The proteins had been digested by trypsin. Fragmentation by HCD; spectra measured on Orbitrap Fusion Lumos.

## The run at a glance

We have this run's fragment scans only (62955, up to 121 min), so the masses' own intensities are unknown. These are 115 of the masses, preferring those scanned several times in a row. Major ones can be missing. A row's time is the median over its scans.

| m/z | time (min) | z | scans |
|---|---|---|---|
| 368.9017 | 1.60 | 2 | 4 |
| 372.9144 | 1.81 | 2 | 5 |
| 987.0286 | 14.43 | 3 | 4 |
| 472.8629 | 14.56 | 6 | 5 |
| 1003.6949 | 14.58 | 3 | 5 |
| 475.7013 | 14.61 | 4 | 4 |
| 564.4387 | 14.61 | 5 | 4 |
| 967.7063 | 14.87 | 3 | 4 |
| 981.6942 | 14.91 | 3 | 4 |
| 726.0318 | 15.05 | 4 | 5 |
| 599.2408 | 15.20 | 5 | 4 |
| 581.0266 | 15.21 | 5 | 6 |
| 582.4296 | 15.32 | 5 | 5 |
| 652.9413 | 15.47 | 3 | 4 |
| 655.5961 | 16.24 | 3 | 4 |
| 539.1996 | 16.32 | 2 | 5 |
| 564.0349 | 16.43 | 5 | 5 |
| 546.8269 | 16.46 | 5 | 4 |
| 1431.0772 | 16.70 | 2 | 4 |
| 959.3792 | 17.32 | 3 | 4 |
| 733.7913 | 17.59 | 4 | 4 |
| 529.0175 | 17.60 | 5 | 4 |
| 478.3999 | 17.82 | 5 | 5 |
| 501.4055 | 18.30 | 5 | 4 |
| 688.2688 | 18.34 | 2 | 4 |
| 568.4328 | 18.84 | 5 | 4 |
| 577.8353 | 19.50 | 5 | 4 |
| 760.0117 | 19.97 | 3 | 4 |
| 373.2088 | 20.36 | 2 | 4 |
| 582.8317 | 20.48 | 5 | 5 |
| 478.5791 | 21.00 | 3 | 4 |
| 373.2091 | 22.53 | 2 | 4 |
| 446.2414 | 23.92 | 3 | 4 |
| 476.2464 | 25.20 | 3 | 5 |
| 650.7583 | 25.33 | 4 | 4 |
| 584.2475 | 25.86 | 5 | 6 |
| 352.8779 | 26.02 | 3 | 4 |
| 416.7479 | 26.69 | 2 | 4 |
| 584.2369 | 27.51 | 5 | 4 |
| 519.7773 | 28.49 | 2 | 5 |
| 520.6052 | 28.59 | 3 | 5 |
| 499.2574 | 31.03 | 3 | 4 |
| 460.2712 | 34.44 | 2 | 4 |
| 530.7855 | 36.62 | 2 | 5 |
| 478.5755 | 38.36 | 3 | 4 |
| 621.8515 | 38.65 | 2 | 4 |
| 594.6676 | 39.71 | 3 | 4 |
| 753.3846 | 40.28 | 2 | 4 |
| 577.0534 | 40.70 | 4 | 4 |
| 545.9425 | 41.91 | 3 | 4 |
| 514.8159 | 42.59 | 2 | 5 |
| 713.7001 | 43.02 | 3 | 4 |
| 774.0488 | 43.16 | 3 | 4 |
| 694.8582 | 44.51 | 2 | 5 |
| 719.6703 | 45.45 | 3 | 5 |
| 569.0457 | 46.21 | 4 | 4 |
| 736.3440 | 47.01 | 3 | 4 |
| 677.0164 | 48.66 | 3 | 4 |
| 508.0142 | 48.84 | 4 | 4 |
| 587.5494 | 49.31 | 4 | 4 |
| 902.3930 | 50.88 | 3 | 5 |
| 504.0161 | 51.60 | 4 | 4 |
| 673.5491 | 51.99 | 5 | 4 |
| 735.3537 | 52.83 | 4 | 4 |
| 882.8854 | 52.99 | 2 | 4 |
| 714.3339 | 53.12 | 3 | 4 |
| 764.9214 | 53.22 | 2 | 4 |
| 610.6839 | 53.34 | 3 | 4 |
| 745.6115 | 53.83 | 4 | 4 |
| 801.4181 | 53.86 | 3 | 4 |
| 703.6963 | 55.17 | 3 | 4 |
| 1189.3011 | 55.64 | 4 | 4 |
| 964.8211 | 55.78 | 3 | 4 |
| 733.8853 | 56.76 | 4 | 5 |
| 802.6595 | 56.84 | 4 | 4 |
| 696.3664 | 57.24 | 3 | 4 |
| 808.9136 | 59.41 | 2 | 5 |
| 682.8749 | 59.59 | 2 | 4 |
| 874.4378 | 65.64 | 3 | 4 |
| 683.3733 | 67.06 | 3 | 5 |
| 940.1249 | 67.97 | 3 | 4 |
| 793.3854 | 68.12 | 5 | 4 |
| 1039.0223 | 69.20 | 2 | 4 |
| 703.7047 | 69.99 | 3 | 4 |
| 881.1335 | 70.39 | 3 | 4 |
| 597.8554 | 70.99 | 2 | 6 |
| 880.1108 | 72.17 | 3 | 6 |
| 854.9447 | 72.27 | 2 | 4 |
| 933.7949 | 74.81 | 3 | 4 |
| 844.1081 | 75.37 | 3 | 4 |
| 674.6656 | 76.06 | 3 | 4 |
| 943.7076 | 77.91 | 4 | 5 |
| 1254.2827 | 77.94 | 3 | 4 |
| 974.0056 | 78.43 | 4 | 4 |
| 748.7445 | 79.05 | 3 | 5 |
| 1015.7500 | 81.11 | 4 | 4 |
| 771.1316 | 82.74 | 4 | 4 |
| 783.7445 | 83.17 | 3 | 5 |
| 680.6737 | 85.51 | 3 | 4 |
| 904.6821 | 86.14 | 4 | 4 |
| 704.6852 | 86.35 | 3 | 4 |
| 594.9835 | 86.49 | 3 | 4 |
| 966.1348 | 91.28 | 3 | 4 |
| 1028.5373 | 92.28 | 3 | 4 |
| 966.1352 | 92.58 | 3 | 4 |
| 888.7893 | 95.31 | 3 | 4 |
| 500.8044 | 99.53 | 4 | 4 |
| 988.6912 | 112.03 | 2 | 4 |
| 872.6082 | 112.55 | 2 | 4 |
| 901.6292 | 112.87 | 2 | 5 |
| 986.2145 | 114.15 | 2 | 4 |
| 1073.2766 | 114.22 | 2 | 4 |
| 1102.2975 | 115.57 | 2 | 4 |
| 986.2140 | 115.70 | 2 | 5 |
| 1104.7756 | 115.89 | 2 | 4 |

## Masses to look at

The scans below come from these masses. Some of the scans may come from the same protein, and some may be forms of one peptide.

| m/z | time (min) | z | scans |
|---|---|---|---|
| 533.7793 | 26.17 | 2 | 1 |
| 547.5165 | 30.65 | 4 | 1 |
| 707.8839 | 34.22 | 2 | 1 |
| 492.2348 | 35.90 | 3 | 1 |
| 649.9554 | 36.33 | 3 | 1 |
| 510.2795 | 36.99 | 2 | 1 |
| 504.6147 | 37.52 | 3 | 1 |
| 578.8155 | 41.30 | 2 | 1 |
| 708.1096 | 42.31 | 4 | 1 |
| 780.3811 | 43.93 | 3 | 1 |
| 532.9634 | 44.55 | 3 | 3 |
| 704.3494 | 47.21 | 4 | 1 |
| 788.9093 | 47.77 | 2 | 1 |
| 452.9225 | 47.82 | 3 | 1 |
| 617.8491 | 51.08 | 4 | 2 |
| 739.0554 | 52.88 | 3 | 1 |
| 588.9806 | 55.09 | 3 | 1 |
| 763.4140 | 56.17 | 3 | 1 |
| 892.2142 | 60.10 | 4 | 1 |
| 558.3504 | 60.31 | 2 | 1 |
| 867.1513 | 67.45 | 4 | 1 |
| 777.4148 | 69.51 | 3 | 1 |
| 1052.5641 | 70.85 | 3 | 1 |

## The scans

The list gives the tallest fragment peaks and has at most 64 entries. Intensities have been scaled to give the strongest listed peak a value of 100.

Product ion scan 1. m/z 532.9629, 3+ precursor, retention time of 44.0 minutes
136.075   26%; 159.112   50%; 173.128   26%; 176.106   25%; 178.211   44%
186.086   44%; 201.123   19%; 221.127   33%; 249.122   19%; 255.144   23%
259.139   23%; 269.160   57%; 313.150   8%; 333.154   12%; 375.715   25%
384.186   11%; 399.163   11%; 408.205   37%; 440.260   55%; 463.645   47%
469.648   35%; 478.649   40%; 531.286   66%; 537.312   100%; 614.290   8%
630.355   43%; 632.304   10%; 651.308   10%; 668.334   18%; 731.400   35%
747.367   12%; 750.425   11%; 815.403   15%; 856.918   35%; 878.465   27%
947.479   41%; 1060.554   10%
Proposed peptides:
  SLGKFDLADIPPAPR (confidence 0.90)
Identified fragments: 440.260 [y4+] | 537.312 [y5+] | 269.160 [y5++] | 201.123 [b2+] | 947.479 [b9+] | 1060.554 [b10+] | 255.144 [y2-NH3+] | 173.128 [a2+]

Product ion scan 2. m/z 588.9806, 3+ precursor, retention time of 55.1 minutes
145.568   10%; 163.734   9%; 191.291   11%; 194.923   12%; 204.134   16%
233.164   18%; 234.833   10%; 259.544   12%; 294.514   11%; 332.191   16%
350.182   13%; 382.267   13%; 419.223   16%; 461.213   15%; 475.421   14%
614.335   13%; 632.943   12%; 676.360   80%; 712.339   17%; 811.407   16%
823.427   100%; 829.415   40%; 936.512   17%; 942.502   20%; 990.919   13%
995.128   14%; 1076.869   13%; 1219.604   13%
Proposed peptides:
  FGQQPATVLFSGLSGAGK (confidence 0.90)
Identified fragments: 204.134 [y2+] | 332.191 [y4+] | 419.223 [y5+] | 676.360 [y8+] | 823.427 [y9+] | 936.512 [y10+] | 461.213 [b4+] | 829.415 [b8+] | 942.502 [b9+] | 712.339 [b7-H2O+] | 811.407 [b8-H2O+]

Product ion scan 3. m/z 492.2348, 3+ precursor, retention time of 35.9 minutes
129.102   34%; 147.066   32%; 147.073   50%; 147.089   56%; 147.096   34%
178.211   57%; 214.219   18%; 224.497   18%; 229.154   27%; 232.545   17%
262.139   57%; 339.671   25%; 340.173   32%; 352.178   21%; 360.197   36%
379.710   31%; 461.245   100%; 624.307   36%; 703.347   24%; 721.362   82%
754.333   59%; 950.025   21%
Proposed peptides:
  LDAHWMPYTANR (confidence 0.90)
Identified fragments: 360.197 [y3+] | 461.245 [y4+] | 624.307 [y5+] | 721.362 [y6+] | 754.333 [b6+] | 703.347 [y6-H2O+] | 352.178 [y6-H2O++]

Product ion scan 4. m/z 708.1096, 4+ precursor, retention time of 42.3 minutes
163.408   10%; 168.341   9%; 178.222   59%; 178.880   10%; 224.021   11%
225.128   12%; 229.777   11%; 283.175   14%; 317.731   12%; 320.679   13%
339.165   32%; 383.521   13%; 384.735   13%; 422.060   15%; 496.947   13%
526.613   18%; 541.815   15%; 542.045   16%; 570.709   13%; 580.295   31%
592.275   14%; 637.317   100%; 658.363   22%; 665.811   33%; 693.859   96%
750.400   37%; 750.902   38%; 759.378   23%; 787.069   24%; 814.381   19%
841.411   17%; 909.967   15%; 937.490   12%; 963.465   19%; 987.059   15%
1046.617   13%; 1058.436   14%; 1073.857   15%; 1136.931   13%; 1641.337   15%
Proposed peptides:
  GTQYHINPTGNFIIGGPVGDC[+57.0215]GLTGRK (confidence 0.90)
Identified fragments: 963.465 [y9+] | 580.295 [y11++] | 637.317 [y13++] | 693.859 [y14++] | 750.400 [y15++] | 814.381 [b7+] | 592.275 [b11++] | 665.811 [b12++] | 750.902 [y15++ isotope]

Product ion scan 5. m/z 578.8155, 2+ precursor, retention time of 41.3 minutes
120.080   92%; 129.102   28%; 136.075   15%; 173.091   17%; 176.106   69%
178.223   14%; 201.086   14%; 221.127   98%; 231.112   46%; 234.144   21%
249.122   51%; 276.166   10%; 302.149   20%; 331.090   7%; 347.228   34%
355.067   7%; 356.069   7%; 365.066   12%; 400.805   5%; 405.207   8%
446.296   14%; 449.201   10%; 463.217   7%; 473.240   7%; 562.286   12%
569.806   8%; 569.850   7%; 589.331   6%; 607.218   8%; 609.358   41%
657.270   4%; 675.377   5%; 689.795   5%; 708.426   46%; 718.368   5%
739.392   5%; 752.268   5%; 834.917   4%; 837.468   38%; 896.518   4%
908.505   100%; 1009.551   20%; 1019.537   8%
Proposed peptides:
  FTAEVYVLSK (confidence 0.99)
Identified fragments: 234.144 [y2+] | 347.228 [y3+] | 446.296 [y4+] | 609.358 [y5+] | 708.426 [y6+] | 837.468 [y7+] | 908.505 [y8+] | 1009.551 [y9+] | 249.122 [b2+] | 449.201 [b4+] | 129.102 [y1-H2O+] | 231.112 [b2-H2O+] | 302.149 [b3-H2O+] | 221.127 [a2+] | 569.806 [parent-H2O++] | 173.091 [TA internal] | 201.086 [AE internal] | 463.217 [AEVY internal] | 120.080 [F immonium] | 136.075 [Y immonium]

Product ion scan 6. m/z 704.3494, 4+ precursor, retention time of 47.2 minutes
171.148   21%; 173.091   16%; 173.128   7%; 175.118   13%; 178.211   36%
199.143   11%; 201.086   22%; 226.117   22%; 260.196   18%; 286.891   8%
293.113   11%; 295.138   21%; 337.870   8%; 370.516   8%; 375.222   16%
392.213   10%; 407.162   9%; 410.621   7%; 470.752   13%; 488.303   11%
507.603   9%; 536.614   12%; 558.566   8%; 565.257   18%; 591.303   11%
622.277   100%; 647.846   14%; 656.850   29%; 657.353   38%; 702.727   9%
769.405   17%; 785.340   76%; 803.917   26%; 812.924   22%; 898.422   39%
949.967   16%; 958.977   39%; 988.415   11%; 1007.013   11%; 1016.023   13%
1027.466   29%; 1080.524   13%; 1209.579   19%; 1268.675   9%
Proposed peptides:
  ARKPADW[+15.9949]VITGTPQSYEIYGC[+57.0215]MVR (confidence 0.35)
  ARKP[+15.9949]ADWVITGTPQSYEIYGC[+57.0215]MVR (confidence 0.05)
  none of these (confidence 0.60)
Identified fragments for the leading candidate: 175.118 [y1+] | 565.257 [y4+] | 622.277 [y5+] | 785.340 [y6+] | 898.422 [y7+] | 1027.466 [y8+] | 470.752 [b8++] | 656.850 [b12++] | 769.405 [b14++] | 812.924 [b15++] | 958.977 [b17++] | 647.846 [b12-H2O++] | 803.917 [b15-H2O++] | 949.967 [b17-H2O++] | 1007.013 [b18-NH3++] | 226.117 [PQ internal] | 293.113 [YE internal] | 657.353 [b12++ isotope]

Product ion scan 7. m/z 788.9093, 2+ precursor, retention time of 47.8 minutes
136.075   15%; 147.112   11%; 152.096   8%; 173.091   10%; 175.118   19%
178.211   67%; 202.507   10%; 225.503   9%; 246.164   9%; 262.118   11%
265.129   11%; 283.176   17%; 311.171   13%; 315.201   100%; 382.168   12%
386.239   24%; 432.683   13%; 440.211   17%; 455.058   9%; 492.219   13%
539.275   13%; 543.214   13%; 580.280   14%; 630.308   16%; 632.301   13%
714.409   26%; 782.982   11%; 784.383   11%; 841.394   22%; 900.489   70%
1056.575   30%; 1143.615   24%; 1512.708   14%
Proposed peptides:
  ATFNSGVWSQLAPAK (confidence 0.99)
Identified fragments: 147.112 [y1+] | 315.201 [y3+] | 386.239 [y4+] | 714.409 [y7+] | 900.489 [y8+] | 1056.575 [y10+] | 1143.615 [y11+] | 173.091 [b2+] | 262.118 [FN internal]

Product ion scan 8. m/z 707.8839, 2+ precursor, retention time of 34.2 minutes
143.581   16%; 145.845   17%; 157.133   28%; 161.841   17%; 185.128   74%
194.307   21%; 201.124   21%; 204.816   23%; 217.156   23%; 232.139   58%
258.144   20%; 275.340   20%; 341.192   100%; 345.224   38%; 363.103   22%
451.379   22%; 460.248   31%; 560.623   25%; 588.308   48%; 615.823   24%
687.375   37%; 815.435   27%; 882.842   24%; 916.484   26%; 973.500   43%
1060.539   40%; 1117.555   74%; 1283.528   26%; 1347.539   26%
Proposed peptides:
  IALGSGTQVQDIGR (confidence 0.99)
Identified fragments: 232.139 [y2+] | 345.224 [y3+] | 460.248 [y4+] | 588.308 [y5+] | 687.375 [y6+] | 815.435 [y7+] | 916.484 [y8+] | 973.500 [y9+] | 1060.539 [y10+] | 1117.555 [y11+] | 615.823 [y12++] | 185.128 [b2+] | 157.133 [a2+] | 258.144 [LGS internal]

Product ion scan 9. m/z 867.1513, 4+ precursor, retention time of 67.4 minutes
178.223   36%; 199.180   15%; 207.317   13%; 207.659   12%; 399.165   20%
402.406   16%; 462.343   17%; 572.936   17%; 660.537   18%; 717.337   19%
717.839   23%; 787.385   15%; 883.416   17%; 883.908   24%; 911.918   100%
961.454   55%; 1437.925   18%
Proposed peptides:
  LIAEPWDC[+57.0215]GPGGYQVGNFAPGWAEWNDRFR (confidence 0.60)
  none of these (confidence 0.40)
Identified fragments: 717.337 [y11++] | 883.416 [y14++] | 911.918 [y15++] | 961.454 [y16++] | 199.180 [a2+] | 399.165 [PWD internal] | 717.839 [y11++ isotope]

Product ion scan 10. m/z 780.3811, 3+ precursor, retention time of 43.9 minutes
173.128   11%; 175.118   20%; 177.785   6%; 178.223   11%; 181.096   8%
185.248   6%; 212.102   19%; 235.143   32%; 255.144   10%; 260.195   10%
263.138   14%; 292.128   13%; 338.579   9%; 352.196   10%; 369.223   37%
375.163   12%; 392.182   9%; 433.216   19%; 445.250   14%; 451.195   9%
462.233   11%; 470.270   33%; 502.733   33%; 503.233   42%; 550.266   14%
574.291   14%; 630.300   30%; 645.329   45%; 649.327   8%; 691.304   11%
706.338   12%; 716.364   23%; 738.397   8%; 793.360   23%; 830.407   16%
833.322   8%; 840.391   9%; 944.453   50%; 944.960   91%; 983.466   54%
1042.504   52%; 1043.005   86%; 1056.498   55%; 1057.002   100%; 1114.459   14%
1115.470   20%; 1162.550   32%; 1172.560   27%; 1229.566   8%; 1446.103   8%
Proposed peptides:
  YVESQVYQAVVENNAAEQAAR (confidence 0.99)
Identified fragments: 175.118 [y1+] | 445.250 [y4+] | 574.291 [y5+] | 645.329 [y6+] | 716.364 [y7+] | 830.407 [y8+] | 944.453 [y9+] | 1172.560 [y11+] | 263.138 [b2+] | 392.182 [b3+] | 706.338 [b6+] | 235.143 [a2+] | 462.233 [VYQA internal]

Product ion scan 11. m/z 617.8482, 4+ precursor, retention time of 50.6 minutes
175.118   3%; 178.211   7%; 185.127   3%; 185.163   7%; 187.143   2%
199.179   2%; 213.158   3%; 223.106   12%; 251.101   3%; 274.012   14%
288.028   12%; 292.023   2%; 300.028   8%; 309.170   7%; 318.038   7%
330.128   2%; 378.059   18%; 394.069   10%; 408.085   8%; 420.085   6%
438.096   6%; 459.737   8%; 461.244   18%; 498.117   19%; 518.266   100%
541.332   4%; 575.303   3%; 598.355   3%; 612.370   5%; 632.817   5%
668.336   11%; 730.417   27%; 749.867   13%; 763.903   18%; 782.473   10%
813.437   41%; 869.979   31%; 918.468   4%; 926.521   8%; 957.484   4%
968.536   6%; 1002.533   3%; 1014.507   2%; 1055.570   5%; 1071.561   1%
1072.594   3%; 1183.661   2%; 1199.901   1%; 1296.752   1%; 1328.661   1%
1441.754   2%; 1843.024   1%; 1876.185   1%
Proposed peptides:
  IALKDAGIDASKIDDVILVGGQTR (confidence 0.99)
Identified fragments: 175.118 [y1+] | 461.244 [y4+] | 518.266 [y5+] | 309.170 [y6++] | 730.417 [y7+] | 185.127 [b2+] | 541.332 [b5+] | 612.370 [b6+] | 782.473 [b8+] | 968.536 [b10+] | 1055.570 [b11+] | 1183.661 [b12+] | 1296.752 [b13+] | 763.903 [b15++] | 813.437 [b16++] | 869.979 [b17++] | 926.521 [b18++] | 185.163 [VI-CO internal] | 213.158 [VI internal] | 330.128 [DDV internal]

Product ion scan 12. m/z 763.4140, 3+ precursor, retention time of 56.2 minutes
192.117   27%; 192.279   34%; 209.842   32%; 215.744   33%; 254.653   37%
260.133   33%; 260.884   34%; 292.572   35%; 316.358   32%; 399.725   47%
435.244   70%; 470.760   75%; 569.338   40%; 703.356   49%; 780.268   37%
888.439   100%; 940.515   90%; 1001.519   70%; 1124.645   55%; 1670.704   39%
Proposed peptides:
  RIEAVTGAAALAYLNAAEEQVK (confidence 0.90)
Identified fragments: 703.356 [y6+] | 888.439 [y8+] | 1001.519 [y9+] | 569.338 [b5+] | 399.725 [b8++] | 435.244 [b9++] | 940.515 [b10+] | 470.760 [b10++] | 1124.645 [b12+]

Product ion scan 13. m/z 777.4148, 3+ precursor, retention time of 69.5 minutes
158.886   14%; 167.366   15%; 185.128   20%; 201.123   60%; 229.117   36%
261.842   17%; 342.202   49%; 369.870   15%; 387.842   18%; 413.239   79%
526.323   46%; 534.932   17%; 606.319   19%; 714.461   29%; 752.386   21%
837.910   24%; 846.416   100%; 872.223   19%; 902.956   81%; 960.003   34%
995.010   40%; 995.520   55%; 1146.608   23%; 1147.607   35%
Proposed peptides: no reliable match

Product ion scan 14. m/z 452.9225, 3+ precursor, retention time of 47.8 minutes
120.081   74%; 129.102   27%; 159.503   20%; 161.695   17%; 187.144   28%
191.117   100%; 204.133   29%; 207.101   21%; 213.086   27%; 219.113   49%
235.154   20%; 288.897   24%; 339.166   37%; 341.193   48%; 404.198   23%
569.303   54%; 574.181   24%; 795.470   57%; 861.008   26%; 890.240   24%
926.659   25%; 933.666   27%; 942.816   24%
Proposed peptides:
  AFETILLDIHGK (confidence 0.90)
Identified fragments: 204.133 [y2+] | 341.193 [y3+] | 569.303 [y5+] | 795.470 [y7+] | 219.113 [b2+] | 129.102 [y1-H2O+] | 191.117 [a2+] | 120.081 [F immonium]

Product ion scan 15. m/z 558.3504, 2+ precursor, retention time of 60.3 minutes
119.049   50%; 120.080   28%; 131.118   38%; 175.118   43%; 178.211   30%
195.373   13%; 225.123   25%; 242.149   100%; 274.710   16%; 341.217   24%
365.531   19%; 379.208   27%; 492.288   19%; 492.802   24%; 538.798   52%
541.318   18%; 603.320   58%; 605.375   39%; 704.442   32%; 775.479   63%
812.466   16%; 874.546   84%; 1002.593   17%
Proposed peptides:
  LQVAVLIFGR (confidence 0.99)
Identified fragments: 175.118 [y1+] | 379.208 [y3+] | 492.288 [y4+] | 605.375 [y5+] | 704.442 [y6+] | 775.479 [y7+] | 874.546 [y8+] | 242.149 [b2+] | 341.217 [b3+] | 225.123 [b2-NH3+] | 120.080 [F immonium]

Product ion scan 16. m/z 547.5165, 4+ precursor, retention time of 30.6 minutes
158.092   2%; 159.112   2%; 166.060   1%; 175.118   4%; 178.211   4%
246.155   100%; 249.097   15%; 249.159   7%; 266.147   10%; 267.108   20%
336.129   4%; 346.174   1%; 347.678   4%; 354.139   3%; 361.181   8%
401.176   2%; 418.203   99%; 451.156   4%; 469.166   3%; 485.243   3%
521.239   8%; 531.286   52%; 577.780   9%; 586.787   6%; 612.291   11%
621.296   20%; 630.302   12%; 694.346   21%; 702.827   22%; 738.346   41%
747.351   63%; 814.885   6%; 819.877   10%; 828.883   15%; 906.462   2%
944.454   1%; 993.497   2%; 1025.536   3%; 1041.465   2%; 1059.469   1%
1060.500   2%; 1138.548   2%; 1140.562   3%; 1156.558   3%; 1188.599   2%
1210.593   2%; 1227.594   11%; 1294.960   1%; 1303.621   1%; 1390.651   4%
Proposed peptides:
  EHSDKPLHDISYAYLGDAR (confidence 0.99)
Identified fragments: 175.118 [y1+] | 246.155 [y2+] | 361.181 [y3+] | 418.203 [y4+] | 531.286 [y5+] | 266.147 [y5++] | 694.346 [y6+] | 347.678 [y6++] | 267.108 [b2+] | 354.139 [b3+] | 469.166 [b4+] | 944.454 [b8+] | 586.787 [b10++] | 630.302 [b11++] | 747.351 [b13++] | 828.883 [b14++] | 158.092 [y1-NH3+] | 401.176 [y4-NH3+] | 249.097 [b2-H2O+] | 336.129 [b3-H2O+] | 451.156 [b4-H2O+] | 1041.465 [b9-H2O+] | 521.239 [b9-H2O++] | 577.780 [b10-H2O++] | 621.296 [b11-H2O++] | 702.827 [b12-H2O++] | 738.346 [b13-H2O++] | 819.877 [b14-H2O++]

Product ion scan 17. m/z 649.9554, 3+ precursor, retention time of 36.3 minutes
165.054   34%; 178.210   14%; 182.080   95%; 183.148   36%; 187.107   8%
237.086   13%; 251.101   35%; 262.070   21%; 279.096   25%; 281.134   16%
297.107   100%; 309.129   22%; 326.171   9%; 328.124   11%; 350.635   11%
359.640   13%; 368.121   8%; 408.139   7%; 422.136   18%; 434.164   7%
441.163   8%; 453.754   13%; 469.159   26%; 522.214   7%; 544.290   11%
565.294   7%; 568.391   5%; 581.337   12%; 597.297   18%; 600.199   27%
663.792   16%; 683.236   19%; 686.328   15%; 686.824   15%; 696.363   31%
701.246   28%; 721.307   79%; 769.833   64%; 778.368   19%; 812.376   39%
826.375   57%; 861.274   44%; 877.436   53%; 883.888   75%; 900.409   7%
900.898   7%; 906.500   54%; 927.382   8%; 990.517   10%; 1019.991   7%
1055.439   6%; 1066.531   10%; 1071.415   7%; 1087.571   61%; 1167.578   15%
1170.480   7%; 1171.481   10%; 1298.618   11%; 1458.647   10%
Proposed peptides:
  GGGHC[+57.0215]MTC[+57.0215]PIVRDPIDY (confidence 0.99)
Identified fragments: 182.080 [y1+] | 297.107 [y2+] | 778.368 [y6+] | 877.436 [y7+] | 990.517 [y8+] | 1087.571 [y9+] | 544.290 [y9++] | 309.129 [b4+] | 469.159 [b5+] | 600.199 [b6+] | 701.246 [b7+] | 861.274 [b8+] | 1071.415 [b10+] | 1170.480 [b11+] | 663.792 [b12++] | 721.307 [b13++] | 769.833 [b14++] | 826.375 [b15++] | 883.888 [b16++] | 279.096 [y2-H2O+] | 683.236 [b7-H2O+] | 422.136 [b8-H2O++] | 281.134 [a4+] | 441.163 [a5+] | 326.171 [DPI internal] | 581.337 [PIVRD internal]

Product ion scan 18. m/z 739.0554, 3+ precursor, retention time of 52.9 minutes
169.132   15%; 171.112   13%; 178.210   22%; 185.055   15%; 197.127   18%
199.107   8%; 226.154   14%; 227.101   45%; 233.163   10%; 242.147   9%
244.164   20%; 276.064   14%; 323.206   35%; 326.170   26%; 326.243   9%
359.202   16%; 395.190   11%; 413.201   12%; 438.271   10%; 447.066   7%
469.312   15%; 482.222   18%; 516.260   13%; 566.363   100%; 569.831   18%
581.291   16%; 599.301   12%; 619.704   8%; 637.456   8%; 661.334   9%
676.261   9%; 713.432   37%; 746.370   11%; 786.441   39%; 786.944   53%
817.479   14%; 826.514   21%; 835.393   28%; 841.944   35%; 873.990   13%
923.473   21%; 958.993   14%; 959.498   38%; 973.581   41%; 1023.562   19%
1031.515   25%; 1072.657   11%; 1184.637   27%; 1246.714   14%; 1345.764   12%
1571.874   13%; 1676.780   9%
Proposed peptides:
  GAGLAYPIRDGIPVMLESEAR (confidence 0.90)
Identified fragments: 835.393 [y7+] | 1031.515 [y9+] | 516.260 [y9++] | 841.944 [y15++] | 923.473 [y16++] | 958.993 [y17++] | 1184.637 [b12+]

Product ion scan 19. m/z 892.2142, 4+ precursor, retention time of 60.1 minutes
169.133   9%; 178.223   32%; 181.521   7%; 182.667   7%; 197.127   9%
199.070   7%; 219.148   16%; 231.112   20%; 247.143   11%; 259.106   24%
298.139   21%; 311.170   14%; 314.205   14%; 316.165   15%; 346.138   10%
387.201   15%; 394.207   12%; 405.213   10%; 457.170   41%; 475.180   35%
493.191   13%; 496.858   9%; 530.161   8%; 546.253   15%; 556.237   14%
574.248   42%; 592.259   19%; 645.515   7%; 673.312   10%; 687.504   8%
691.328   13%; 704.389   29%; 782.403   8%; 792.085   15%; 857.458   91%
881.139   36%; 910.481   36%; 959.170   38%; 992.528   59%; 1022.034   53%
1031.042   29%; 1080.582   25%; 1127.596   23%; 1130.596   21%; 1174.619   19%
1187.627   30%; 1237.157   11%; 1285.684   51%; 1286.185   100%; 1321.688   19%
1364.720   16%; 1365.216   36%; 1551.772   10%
Proposed peptides:
  EFDTVVFSAPVNTVQGPVKTQFGYHLLEVTSR (confidence 0.90)
Identified fragments: 704.389 [y6+] | 1174.619 [y10+] | 1321.688 [y11+] | 1130.596 [y20++] | 1187.627 [y21++] | 792.085 [y21+++] | 1237.157 [y22++] | 1285.684 [y23++] | 857.458 [y23+++] | 881.139 [y24+++] | 1364.720 [y25++] | 959.170 [y26+++] | 493.191 [b4+] | 592.259 [b5+] | 691.328 [b6+] | 1022.034 [y18-NH3++] | 259.106 [b2-H2O+] | 475.180 [b4-H2O+] | 574.248 [b5-H2O+] | 673.312 [b6-H2O+] | 169.133 [PV-CO internal] | 197.127 [PV internal] | 219.148 [VF-CO internal] | 247.143 [VF internal] | 311.170 [PVN internal] | 405.213 [VFSA internal] | 1286.185 [y23++ isotope] | 1365.216 [y25++ isotope]

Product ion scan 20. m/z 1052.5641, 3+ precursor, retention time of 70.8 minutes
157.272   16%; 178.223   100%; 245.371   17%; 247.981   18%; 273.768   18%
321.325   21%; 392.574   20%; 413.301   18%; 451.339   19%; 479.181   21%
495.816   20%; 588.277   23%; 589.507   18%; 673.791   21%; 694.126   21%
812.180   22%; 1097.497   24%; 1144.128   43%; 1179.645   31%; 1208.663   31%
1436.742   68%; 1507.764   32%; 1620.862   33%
Proposed peptides:
  GNLNNDLGAPLTLLEIAPEHSAAVIELGASR (confidence 0.60)
  none of these (confidence 0.40)
Identified fragments: 1436.742 [y14+] | 1507.764 [y15+] | 1620.862 [y16+] | 1144.128 [y22++] | 1179.645 [y23++]

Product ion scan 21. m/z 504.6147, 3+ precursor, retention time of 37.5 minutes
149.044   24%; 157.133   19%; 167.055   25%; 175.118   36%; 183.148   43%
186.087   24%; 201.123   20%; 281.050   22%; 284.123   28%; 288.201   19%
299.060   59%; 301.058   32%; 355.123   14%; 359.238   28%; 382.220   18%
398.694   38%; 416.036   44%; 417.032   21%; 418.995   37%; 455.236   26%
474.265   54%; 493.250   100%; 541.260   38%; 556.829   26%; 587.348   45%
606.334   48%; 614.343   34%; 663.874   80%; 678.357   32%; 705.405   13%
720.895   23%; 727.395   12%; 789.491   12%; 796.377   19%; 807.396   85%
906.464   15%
Proposed peptides:
  ANVDRINAAIDAIR (confidence 0.99)
Identified fragments: 175.118 [y1+] | 288.201 [y2+] | 359.238 [y3+] | 474.265 [y4+] | 587.348 [y5+] | 556.829 [y10++] | 614.343 [y11++] | 663.874 [y12++] | 720.895 [y13++] | 186.087 [b2+]

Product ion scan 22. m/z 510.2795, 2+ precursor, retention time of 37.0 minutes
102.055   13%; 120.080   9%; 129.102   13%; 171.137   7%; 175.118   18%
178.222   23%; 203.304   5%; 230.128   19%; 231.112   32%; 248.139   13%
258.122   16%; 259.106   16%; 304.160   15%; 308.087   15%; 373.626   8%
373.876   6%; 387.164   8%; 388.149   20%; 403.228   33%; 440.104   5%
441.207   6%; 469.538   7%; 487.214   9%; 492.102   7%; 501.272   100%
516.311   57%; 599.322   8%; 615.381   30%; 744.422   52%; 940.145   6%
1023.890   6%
Proposed peptides:
  QFEVLVER (confidence 0.99)
Identified fragments: 175.118 [y1+] | 304.160 [y2+] | 403.228 [y3+] | 516.311 [y4+] | 615.381 [y5+] | 744.422 [y6+] | 258.122 [b2-H2O+] | 259.106 [b2-NH3+] | 387.164 [b3-H2O+] | 388.149 [b3-NH3+] | 487.214 [b4-NH3+] | 599.322 [b5-H2O+] | 248.139 [a2+] | 501.272 [parent-H2O++] | 102.055 [E immonium] | 120.080 [F immonium]

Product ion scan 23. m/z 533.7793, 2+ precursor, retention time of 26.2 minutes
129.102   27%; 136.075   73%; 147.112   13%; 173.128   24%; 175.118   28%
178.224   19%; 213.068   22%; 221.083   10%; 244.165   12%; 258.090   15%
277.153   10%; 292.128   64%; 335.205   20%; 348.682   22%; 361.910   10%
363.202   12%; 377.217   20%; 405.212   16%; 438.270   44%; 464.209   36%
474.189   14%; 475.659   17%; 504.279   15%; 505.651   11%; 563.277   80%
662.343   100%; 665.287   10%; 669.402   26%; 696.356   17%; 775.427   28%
Proposed peptides:
  AGYIVVSSDR (confidence 0.99)
Identified fragments: 175.118 [y1+] | 464.209 [y4+] | 563.277 [y5+] | 662.343 [y6+] | 775.427 [y7+] | 292.128 [b3+] | 405.212 [b4+] | 504.279 [b5+] | 377.217 [a4+] | 277.153 [YI internal] | 136.075 [Y immonium]

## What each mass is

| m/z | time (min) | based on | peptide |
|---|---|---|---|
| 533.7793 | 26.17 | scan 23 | AGYIVVSSDR |
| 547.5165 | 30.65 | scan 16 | EHSDKPLHDISYAYLGDAR |
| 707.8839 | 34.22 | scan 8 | IALGSGTQVQDIGR |
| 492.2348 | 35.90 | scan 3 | LDAHWMPYTANR |
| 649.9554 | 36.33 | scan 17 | GGGHC[+57.0215]MTC[+57.0215]PIVRDPIDY |
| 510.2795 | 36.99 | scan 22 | QFEVLVER |
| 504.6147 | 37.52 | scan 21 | ANVDRINAAIDAIR |
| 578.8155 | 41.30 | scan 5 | FTAEVYVLSK |
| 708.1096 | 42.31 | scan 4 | GTQYHINPTGNFIIGGPVGDC[+57.0215]GLTGRK |
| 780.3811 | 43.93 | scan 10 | YVESQVYQAVVENNAAEQAAR |
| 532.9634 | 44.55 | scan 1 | SLGKFDLADIPPAPR |
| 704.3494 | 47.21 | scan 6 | ARKPADW[+15.9949]VITGTPQSYEIYGC[+57.0215]MVR (only a guess) |
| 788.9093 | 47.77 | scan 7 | ATFNSGVWSQLAPAK |
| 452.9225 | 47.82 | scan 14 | AFETILLDIHGK |
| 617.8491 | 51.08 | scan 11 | IALKDAGIDASKIDDVILVGGQTR |
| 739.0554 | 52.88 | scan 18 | GAGLAYPIRDGIPVMLESEAR |
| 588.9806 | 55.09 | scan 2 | FGQQPATVLFSGLSGAGK |
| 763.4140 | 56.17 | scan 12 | RIEAVTGAAALAYLNAAEEQVK |
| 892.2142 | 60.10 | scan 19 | EFDTVVFSAPVNTVQGPVKTQFGYHLLEVTSR |
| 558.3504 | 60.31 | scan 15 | LQVAVLIFGR |
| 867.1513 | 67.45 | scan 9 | LIAEPWDC[+57.0215]GPGGYQVGNFAPGWAEWNDRFR (uncertain) |
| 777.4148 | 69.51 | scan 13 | no label |
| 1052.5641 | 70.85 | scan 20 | GNLNNDLGAPLTLLEIAPEHSAAVIELGASR (uncertain) |